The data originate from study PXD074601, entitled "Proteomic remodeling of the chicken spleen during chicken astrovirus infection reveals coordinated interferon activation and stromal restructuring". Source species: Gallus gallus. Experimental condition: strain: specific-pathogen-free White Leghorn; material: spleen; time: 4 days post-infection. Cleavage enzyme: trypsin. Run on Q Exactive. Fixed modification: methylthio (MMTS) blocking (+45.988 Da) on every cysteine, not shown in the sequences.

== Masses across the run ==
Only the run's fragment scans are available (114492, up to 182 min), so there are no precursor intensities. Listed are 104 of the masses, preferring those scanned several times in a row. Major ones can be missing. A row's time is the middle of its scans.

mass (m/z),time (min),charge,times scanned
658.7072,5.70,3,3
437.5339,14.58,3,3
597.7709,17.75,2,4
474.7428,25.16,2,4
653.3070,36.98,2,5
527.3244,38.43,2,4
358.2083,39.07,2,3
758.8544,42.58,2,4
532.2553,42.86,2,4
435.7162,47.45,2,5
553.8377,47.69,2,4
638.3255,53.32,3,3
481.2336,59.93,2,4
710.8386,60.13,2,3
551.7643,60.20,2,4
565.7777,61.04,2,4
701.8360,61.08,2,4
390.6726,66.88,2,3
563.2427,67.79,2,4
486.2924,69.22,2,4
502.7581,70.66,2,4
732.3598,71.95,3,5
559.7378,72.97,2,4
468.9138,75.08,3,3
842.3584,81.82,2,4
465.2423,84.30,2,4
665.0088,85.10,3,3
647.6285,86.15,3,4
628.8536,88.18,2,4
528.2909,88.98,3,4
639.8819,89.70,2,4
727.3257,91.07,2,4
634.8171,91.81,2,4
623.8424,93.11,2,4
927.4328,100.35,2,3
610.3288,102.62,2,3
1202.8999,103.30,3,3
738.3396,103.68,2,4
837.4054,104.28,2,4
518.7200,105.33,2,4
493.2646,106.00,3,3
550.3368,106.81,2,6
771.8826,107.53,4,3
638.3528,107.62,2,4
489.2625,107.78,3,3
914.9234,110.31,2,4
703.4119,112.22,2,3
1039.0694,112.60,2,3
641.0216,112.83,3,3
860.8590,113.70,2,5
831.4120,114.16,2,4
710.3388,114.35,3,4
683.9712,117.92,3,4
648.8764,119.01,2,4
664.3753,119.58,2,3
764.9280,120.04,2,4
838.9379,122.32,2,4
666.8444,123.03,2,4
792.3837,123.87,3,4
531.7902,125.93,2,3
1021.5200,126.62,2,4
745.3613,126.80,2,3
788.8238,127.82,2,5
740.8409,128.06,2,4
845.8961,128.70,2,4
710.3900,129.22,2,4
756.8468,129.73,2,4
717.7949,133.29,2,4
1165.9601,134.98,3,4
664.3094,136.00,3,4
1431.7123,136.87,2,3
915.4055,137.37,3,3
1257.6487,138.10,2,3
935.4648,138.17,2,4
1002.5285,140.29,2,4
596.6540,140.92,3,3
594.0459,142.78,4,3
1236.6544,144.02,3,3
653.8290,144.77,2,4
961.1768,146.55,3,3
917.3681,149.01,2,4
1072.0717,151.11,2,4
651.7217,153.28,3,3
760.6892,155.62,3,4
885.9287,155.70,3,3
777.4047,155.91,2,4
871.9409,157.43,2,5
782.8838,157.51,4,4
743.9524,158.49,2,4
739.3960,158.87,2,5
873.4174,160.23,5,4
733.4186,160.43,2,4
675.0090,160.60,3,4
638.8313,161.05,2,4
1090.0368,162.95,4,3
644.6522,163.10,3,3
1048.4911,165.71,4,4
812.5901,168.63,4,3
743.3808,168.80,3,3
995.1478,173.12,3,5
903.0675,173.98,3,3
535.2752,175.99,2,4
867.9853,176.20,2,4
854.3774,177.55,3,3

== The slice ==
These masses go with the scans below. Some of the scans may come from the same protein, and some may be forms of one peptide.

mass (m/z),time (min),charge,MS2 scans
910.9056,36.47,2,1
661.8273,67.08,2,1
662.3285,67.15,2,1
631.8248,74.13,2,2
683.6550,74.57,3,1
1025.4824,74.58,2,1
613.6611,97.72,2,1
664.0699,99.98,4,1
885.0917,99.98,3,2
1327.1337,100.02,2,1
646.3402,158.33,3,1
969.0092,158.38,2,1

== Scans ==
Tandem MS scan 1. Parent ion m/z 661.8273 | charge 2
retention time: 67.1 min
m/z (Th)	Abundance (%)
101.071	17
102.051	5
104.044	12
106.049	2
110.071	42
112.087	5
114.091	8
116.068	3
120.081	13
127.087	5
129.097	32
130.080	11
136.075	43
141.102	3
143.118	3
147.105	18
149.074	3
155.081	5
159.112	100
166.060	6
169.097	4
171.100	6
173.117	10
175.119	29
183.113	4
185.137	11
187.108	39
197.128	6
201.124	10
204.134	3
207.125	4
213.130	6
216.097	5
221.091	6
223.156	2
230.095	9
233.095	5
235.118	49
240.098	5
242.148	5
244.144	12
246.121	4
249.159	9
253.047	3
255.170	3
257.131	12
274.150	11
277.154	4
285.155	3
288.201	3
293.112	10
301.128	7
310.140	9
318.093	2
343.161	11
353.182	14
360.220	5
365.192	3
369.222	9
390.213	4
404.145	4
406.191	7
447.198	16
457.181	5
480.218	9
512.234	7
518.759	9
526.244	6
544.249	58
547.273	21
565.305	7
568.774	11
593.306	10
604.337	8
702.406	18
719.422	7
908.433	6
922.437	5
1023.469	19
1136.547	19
Suggested sequence: SVIDNLHPHYGA
Posterior probability: 99%
What each peak is: 110.071: imm H, 136.075: imm Y, 159.112: a(2), 169.097: b(2)-H2O, 187.108: b(2), 310.140: y(3), 343.161: internal IDN, 365.192: internal NLH, 390.213: b(7) 2+, 447.198: y(4), 480.218: internal DNLH, 512.234: y(9) 2+, 544.249: y(5), 568.774: y(10) 2+, 908.433: y(8), 1023.469: y(9), 1136.547: y(10)

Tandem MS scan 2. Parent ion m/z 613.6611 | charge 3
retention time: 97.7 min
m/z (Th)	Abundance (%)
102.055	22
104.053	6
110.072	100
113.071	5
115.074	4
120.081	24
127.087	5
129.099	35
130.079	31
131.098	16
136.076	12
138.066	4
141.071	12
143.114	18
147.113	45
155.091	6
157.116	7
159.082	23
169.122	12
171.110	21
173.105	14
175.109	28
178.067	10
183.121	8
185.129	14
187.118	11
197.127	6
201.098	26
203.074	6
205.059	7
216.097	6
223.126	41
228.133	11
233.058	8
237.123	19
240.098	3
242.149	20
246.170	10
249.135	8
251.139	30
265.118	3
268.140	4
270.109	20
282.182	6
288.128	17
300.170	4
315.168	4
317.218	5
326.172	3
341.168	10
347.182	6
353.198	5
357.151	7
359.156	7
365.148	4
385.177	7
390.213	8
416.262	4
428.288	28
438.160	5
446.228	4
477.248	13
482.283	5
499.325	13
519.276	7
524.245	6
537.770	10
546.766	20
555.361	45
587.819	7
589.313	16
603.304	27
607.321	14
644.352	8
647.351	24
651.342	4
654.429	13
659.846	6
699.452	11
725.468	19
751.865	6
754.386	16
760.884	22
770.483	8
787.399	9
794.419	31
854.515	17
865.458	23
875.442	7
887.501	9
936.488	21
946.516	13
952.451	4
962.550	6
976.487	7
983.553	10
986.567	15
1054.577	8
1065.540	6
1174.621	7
Suggested sequence: HLNLEFHSNLISDAVK at M+2
Posterior probability: 99%
What each peak is: 102.055: imm E, 110.072: imm H, 120.081: imm F, 147.113: y(1), 251.139: y(5)-H2O 2+, 315.168: internal SNL, 317.218: y(3), 347.182: b(3)-H2O, 446.228: b(7) 2+, 519.276: y(5), 546.766: b(9) 2+, 589.313: b(5)-H2O, 603.304: b(10) 2+, 607.321: b(5), 651.342: b(11)-NH3 2+, 659.846: b(11) 2+, 751.865: b(13)-H2O 2+, 754.386: b(6), 760.884: b(13) 2+, 787.399: b(14)-H2O 2+, 946.516: y(9)

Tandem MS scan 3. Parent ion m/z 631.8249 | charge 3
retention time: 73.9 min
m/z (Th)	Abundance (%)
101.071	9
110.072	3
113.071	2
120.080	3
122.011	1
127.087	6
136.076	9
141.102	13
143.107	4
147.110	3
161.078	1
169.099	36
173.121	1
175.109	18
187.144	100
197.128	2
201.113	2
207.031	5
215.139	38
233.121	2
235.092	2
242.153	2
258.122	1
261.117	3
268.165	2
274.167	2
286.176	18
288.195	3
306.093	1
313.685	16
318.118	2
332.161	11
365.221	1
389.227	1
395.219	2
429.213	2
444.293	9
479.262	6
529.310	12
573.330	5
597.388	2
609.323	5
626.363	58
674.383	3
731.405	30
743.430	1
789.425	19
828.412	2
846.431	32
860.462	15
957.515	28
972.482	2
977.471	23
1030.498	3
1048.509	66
Suggested sequence: no peptide assigned

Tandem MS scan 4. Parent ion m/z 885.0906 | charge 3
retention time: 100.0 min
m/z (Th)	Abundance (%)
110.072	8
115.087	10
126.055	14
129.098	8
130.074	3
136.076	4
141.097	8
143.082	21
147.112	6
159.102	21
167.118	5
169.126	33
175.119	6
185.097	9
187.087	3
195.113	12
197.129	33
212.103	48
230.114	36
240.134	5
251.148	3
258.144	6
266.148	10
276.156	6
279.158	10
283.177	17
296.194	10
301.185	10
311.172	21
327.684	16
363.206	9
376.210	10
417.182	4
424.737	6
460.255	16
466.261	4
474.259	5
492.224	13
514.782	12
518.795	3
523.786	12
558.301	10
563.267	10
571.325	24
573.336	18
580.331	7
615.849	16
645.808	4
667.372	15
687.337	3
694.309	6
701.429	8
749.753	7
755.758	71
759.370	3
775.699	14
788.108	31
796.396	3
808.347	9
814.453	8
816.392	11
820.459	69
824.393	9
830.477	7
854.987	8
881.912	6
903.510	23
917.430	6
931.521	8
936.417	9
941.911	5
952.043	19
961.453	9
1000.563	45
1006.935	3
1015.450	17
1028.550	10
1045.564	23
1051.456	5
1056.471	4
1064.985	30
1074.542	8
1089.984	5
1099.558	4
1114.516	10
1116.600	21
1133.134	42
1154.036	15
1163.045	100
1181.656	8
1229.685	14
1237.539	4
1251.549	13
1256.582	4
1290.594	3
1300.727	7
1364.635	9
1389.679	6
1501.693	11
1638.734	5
Suggested sequence: AASVPVVFDEHHLSEVQNMASEEK
Posterior probability: 99%
What each peak is: 110.072: imm H, 115.087: a(2), 143.082: b(2), 147.112: y(1), 212.103: b(3)-H2O, 230.114: b(3), 258.144: y(2)-H2O, 276.156: y(2), 311.172: b(4)-H2O, 492.224: y(4), 563.267: y(5), 687.337: internal PVVFDE, 694.309: y(6), 808.347: y(7), 936.417: y(8), 941.911: y(16) 2+, 1006.935: y(17)-NH3 2+, 1015.450: y(17) 2+, 1056.471: y(18)-NH3 2+, 1064.985: y(18) 2+, 1114.516: y(19) 2+, 1154.036: y(20)-H2O 2+, 1163.045: y(20) 2+, 1251.549: y(11), 1364.635: y(12), 1501.693: y(13)

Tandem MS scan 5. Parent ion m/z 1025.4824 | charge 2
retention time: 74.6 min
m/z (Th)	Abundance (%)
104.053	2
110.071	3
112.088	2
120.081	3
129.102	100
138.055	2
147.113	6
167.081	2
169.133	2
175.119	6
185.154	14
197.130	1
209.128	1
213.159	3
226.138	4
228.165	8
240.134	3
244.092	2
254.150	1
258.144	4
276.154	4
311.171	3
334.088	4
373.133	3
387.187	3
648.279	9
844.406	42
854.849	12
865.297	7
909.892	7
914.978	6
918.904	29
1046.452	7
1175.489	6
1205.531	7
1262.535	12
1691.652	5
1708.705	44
Suggested sequence: LVKPSCLSESDPVNEEEK at M+1
Posterior probability: 99%
What each peak is: 129.102: y(1)-H2O, 147.113: y(1), 213.159: b(2), 244.092: internal NE, 258.144: y(2)-H2O, 276.154: y(2), 311.171: internal PVN, 334.088: internal PSC, 373.133: internal NEE, 387.187: y(3)-H2O, 648.279: y(5), 844.406: y(7), 854.849: y(15) 2+, 909.892: y(16)-H2O 2+, 918.904: y(16) 2+, 1046.452: y(9), 1175.489: y(10), 1205.531: b(11), 1262.535: y(11), 1691.652: y(15)-NH3, 1708.705: y(15)

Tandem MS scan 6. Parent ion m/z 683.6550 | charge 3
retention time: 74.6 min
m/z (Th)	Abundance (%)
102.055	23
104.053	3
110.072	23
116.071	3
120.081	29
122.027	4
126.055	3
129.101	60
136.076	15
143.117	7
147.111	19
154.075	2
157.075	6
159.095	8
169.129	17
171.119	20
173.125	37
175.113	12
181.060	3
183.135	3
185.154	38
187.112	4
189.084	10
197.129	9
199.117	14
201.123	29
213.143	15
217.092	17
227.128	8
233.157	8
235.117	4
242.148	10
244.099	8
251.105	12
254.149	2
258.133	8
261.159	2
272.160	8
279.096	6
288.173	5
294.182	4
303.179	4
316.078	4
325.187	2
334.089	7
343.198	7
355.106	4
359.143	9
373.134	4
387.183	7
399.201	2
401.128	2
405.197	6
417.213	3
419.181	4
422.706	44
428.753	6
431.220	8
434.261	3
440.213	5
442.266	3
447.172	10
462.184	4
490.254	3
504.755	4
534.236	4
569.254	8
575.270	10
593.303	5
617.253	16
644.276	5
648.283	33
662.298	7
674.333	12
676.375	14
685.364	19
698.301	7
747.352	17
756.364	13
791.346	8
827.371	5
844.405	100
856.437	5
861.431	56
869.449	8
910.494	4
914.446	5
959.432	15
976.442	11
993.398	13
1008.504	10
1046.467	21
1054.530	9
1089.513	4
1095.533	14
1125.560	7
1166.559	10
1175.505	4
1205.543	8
Suggested sequence: LVKPSCLSESDPVNEEEK
Posterior probability: 99%
What each peak is: 102.055: imm E, 129.101: y(1)-H2O, 147.111: y(1), 316.078: internal PSC-H2O, 334.089: internal PSC, 373.134: internal NEE, 387.183: y(3)-H2O, 405.197: y(3), 422.706: y(7) 2+, 440.213: internal PVNE, 447.172: internal PSCL, 462.184: internal KPSC, 534.236: y(4), 569.254: internal PVNEE, 648.283: y(5), 674.333: b(6), 698.301: internal PVNEEE, 747.352: y(6), 827.371: y(7)-NH3, 844.405: y(7), 856.437: b(8)-H2O, 959.432: y(8), 1046.467: y(9), 1175.505: y(10), 1205.543: b(11)
Probably mixed in: SLASFPSQDSLSK (2+, m/z 683.85): 201.123: b(2), 272.160: b(3), 434.261: y(4), 861.431: y(8), 1008.504: y(9), 1095.533: y(10)

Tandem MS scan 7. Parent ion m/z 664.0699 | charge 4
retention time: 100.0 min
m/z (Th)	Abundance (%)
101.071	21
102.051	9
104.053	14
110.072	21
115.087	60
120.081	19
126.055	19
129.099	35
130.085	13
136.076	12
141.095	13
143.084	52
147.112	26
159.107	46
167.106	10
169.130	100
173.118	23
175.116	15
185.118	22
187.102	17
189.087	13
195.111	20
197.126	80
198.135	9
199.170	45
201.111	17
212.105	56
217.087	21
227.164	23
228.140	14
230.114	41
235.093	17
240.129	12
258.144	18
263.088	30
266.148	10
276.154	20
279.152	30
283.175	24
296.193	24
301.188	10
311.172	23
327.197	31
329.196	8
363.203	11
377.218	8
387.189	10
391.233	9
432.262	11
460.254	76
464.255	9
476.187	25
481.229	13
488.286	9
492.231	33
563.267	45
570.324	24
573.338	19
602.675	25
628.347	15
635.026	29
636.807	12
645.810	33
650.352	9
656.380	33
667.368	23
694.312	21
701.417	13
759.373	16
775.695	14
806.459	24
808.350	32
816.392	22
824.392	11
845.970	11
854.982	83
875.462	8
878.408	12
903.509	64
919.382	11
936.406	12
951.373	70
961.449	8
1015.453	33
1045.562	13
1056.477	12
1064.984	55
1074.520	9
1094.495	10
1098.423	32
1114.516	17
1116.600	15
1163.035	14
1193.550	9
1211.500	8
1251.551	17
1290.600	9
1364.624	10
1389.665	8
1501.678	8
The same neutral mass as scan 4, in a different charge state and at about the same time. Shared peaks include scan 4's y(8), y(11), y(12), y(13), y(17) 2+, y(18) 2+, y(19) 2+ and y(20) 2+.
Suggested sequence: AASVPVVFDEHHLSEVQNMASEEK
Posterior probability: 99%
What each peak is: 101.071: imm Q, 104.053: imm M, 110.072: imm H, 115.087: a(2), 120.081: imm F, 130.085: y(1)-NH3, 143.084: b(2), 147.112: y(1), 212.105: b(3)-H2O, 230.114: b(3), 258.144: y(2)-H2O, 276.154: y(2), 311.172: b(4)-H2O, 387.189: y(3)-H2O, 492.231: y(4), 563.267: y(5), 694.312: y(6), 775.695: y(20) 3+, 808.350: y(7), 919.382: y(8)-NH3, 936.406: y(8), 1015.453: y(17) 2+, 1056.477: y(18)-NH3 2+, 1064.984: y(18) 2+, 1114.516: y(19) 2+, 1163.035: y(20) 2+, 1251.551: y(11), 1364.624: y(12), 1501.678: y(13)
Probably mixed in: PVPPPPAPPPPPTLALANTEKPTLSR (4+, m/z 664.63): 197.126: b(2), 391.233: b(4), 488.286: b(5), 573.338: y(5), 656.380: b(7), 1045.562: y(9), 1116.600: y(10)

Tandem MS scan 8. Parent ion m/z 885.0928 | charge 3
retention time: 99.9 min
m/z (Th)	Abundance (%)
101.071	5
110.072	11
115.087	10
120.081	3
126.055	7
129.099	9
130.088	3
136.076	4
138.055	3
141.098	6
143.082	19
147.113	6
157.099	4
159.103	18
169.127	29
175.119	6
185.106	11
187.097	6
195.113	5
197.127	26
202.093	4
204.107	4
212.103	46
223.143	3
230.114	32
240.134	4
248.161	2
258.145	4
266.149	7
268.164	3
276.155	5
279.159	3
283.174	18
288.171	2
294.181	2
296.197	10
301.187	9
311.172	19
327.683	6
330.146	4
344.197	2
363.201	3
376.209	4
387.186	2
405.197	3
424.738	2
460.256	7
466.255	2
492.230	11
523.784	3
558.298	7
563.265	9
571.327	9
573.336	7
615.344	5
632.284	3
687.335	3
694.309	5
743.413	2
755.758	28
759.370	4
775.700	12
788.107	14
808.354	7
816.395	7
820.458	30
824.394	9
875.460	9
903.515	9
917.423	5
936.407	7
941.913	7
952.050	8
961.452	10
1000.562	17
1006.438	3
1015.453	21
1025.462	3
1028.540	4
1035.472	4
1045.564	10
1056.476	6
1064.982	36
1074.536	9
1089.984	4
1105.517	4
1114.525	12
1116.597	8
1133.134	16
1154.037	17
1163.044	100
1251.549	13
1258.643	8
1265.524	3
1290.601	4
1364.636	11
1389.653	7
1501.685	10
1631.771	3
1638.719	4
The same neutral mass as scan 7, in a different charge state and at about the same time. The peaks in common include scan 7's y(8), y(11), y(12), y(13), y(17) 2+, y(18) 2+, y(19) 2+ and y(20) 2+.
Suggested sequence: AASVPVVFDEHHLSEVQNMASEEK
Posterior probability: 99%
What each peak is: 101.071: imm Q, 110.072: imm H, 115.087: a(2), 120.081: imm F, 130.088: y(1)-NH3, 143.082: b(2), 147.113: y(1), 197.127: internal VP, 212.103: b(3)-H2O, 230.114: b(3), 258.145: y(2)-H2O, 276.155: y(2), 296.197: internal VPV, 311.172: b(4)-H2O, 387.186: y(3)-H2O, 405.197: y(3), 492.230: y(4), 563.265: y(5), 687.335: internal PVVFDE, 694.309: y(6), 808.354: y(7), 936.407: y(8), 941.913: y(16) 2+, 1006.438: y(17)-H2O 2+, 1015.453: y(17) 2+, 1035.472: y(9), 1056.476: y(18)-NH3 2+, 1064.982: y(18) 2+, 1105.517: y(19)-H2O 2+, 1114.525: y(19) 2+, 1154.037: y(20)-H2O 2+, 1163.044: y(20) 2+, 1251.549: y(11), 1364.636: y(12), 1501.685: y(13)

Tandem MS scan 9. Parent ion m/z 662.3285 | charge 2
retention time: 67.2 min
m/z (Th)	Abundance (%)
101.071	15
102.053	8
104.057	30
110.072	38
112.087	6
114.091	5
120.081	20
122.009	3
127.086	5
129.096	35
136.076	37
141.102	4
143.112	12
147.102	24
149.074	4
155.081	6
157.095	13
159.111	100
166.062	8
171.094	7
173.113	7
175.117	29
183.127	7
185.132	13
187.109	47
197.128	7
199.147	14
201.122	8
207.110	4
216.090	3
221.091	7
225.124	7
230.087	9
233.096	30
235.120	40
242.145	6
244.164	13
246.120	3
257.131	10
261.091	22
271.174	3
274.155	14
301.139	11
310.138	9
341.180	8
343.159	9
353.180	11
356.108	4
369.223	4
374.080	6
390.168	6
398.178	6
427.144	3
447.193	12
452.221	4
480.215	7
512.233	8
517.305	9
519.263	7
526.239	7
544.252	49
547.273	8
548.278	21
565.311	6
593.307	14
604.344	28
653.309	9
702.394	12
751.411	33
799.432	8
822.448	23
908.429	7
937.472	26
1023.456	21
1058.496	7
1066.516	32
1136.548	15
Suggested sequence: SVIDNLHPHYGA at M+1
Posterior probability: 99%
What each peak is: 110.072: imm H, 136.076: imm Y, 159.111: a(2), 187.109: b(2), 310.138: y(3), 343.159: internal IDN, 398.178: internal PHY, 447.193: y(4), 480.215: internal DNLH, 512.233: y(9) 2+, 544.252: y(5), 653.309: prec-NH3 2+, 908.429: y(8), 1023.456: y(9), 1136.548: y(10)

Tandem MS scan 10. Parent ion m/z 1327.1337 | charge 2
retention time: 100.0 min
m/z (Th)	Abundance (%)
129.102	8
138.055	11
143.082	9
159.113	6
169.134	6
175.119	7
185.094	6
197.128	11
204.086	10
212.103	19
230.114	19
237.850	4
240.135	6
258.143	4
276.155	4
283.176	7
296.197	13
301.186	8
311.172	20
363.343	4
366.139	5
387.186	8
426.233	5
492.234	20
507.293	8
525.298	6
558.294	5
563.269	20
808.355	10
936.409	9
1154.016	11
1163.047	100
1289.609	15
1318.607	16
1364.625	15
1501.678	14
The same neutral mass as scan 7, in a different charge state and at about the same time. Recurring here: that scan's y(2), y(4), y(5), y(7), y(8), y(12), y(13) and y(20) 2+.
Suggested sequence: AASVPVVFDEHHLSEVQNMASEEK
Posterior probability: 99%
What each peak is: 129.102: y(1)-H2O, 143.082: b(2), 169.134: internal VP-CO, 197.128: internal VP, 212.103: b(3)-H2O, 230.114: b(3), 258.143: y(2)-H2O, 276.155: y(2), 296.197: internal VPV, 311.172: b(4)-H2O, 387.186: y(3)-H2O, 426.233: b(5), 492.234: y(4), 507.293: b(6)-H2O, 525.298: b(6), 558.294: internal PVVFD, 563.269: y(5), 808.355: y(7), 936.409: y(8), 1163.047: y(20) 2+, 1289.609: b(12), 1318.607: prec-NH3 2+, 1364.625: y(12), 1501.678: y(13)

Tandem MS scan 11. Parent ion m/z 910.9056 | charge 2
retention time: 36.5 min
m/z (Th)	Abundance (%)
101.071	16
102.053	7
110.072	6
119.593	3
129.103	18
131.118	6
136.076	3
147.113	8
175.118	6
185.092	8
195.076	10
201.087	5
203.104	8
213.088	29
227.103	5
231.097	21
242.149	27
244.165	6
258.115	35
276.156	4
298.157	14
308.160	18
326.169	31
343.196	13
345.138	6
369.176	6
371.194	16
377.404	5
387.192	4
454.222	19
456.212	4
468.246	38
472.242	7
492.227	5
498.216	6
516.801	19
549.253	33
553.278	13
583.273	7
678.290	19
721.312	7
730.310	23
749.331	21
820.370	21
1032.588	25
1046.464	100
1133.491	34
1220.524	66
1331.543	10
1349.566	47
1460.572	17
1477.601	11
Suggested sequence: ETIQESSPEAAEGSEEK
Posterior probability: 99%
What each peak is: 101.071: imm Q, 129.103: y(1)-H2O, 147.113: y(1), 185.092: internal SP, 201.087: internal EA, 203.104: a(2), 213.088: b(2)-H2O, 227.103: internal PE, 231.097: b(2), 242.149: internal IQ, 276.156: y(2), 326.169: b(3)-H2O, 343.196: internal TIQ, 345.138: internal QES, 369.176: internal PEAA, 371.194: internal IQE, 387.192: y(3)-H2O, 454.222: b(4)-H2O, 472.242: b(4), 492.227: y(4), 498.216: internal PEAAE, 549.253: y(5), 583.273: b(5)-H2O, 678.290: y(6), 730.310: y(14)-H2O 2+, 749.331: y(7), 820.370: y(8), 1046.464: y(10), 1133.491: y(11), 1220.524: y(12), 1331.543: y(13)-H2O, 1349.566: y(13)

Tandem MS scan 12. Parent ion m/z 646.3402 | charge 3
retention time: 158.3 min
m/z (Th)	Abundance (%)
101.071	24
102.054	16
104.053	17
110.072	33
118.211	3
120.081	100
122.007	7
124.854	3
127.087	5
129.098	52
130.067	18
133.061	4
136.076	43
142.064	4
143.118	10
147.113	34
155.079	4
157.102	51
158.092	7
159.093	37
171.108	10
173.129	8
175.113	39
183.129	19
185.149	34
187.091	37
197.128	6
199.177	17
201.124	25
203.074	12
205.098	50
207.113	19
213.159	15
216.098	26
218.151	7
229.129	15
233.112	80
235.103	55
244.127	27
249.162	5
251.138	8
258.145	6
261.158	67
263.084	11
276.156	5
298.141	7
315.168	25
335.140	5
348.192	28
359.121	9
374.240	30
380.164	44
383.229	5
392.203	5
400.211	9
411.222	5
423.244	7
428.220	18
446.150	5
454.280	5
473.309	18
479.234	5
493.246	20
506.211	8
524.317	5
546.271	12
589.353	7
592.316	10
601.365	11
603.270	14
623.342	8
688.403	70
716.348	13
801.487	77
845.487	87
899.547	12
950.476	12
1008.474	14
Suggested sequence: TMFLVGEGDSVLSQVLNK
Posterior probability: 99%
What each peak is: 101.071: imm Q, 102.054: imm E, 104.053: imm M, 120.081: imm F, 147.113: y(1), 205.098: a(2), 244.127: y(2)-NH3, 261.158: y(2), 315.168: internal SQV, 359.121: internal GEGD, 374.240: y(3), 380.164: b(3), 392.203: internal MFL, 473.309: y(4), 493.246: b(4), 592.316: b(5), 601.365: y(5), 688.403: y(6), 801.487: y(7)

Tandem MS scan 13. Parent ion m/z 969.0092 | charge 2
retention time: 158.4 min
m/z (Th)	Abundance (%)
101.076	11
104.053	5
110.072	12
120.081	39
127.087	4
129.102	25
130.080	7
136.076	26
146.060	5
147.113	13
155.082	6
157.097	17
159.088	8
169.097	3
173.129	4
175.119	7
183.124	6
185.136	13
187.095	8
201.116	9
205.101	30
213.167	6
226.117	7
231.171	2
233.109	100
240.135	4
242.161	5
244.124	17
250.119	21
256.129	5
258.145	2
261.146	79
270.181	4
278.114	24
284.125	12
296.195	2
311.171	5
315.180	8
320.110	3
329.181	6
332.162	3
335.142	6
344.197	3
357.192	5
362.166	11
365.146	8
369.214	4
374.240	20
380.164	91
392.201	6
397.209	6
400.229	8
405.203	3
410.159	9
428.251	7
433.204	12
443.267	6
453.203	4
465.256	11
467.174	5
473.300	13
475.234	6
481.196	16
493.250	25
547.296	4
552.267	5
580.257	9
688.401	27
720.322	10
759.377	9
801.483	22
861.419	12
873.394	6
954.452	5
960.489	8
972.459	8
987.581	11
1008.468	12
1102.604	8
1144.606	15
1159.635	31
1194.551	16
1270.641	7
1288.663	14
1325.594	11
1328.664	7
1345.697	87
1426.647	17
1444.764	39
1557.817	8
The same neutral mass as scan 12, in a different charge state and at about the same time. Shared peaks include that scan's b(3), b(4), y(1), y(3), y(4), y(6) and y(7).
Suggested sequence: TMFLVGEGDSVLSQVLNK
Posterior probability: 99%
What each peak is: 104.053: imm M, 120.081: imm F, 129.102: y(1)-H2O, 147.113: y(1), 205.101: a(2), 270.181: internal LVG, 311.171: internal LSQ-H2O, 329.181: internal LSQ, 374.240: y(3), 380.164: b(3), 392.201: internal MFL, 428.251: internal VLSQ, 465.256: a(4), 473.300: y(4), 475.234: b(4)-H2O, 493.250: b(4), 688.401: y(6), 801.483: y(7), 960.489: prec-NH3 2+, 987.581: y(9), 1102.604: y(10), 1159.635: y(11), 1288.663: y(12), 1328.664: y(13)-NH3, 1345.697: y(13), 1444.764: y(14)
Probably mixed in: GPELLTMWFGESEANVR (2+, m/z 968.47): 155.082: b(2), 175.119: y(1), 284.125: b(3), 397.209: b(4), 1008.468: y(9), 1194.551: y(10), 1325.594: y(11), 1426.647: y(12)

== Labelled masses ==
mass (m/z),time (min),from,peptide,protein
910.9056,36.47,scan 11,ETIQESSPEAAEGSEEK,PSIP1
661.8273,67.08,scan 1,SVIDNLHPHYGA,IDH3B
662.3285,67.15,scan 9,SVIDNLHPHYGA at M+1,IDH3B
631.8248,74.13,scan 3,not assigned,-
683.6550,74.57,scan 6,LVKPSCLSESDPVNEEEK,PSIP1
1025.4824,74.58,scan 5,LVKPSCLSESDPVNEEEK at M+1,PSIP1
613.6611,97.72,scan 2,HLNLEFHSNLISDAVK at M+2,IDH3B
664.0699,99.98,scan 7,AASVPVVFDEHHLSEVQNMASEEK,IDH3B
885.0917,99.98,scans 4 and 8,AASVPVVFDEHHLSEVQNMASEEK,IDH3B
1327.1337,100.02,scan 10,AASVPVVFDEHHLSEVQNMASEEK,IDH3B
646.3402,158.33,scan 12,TMFLVGEGDSVLSQVLNK,PSIP1
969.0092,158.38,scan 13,TMFLVGEGDSVLSQVLNK,PSIP1

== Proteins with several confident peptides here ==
- Scans 1, 2, 4, 7, 8, 9 and 10: 3 peptides of Isocitrate dehydrogenase [NAD] subunit, mitochondrial (IDH3B, A0A8V0XTU3). These scans cover residues 72-95, 334-349 and 374-385 of its 457 residues.
- Scans 5, 6, 11, 12 and 13: 3 peptides of Lens epithelium-derived growth factor (PSIP1, Q5XXA9). These scans cover residues 107-123, 247-264 and 472-489 of its 579 residues.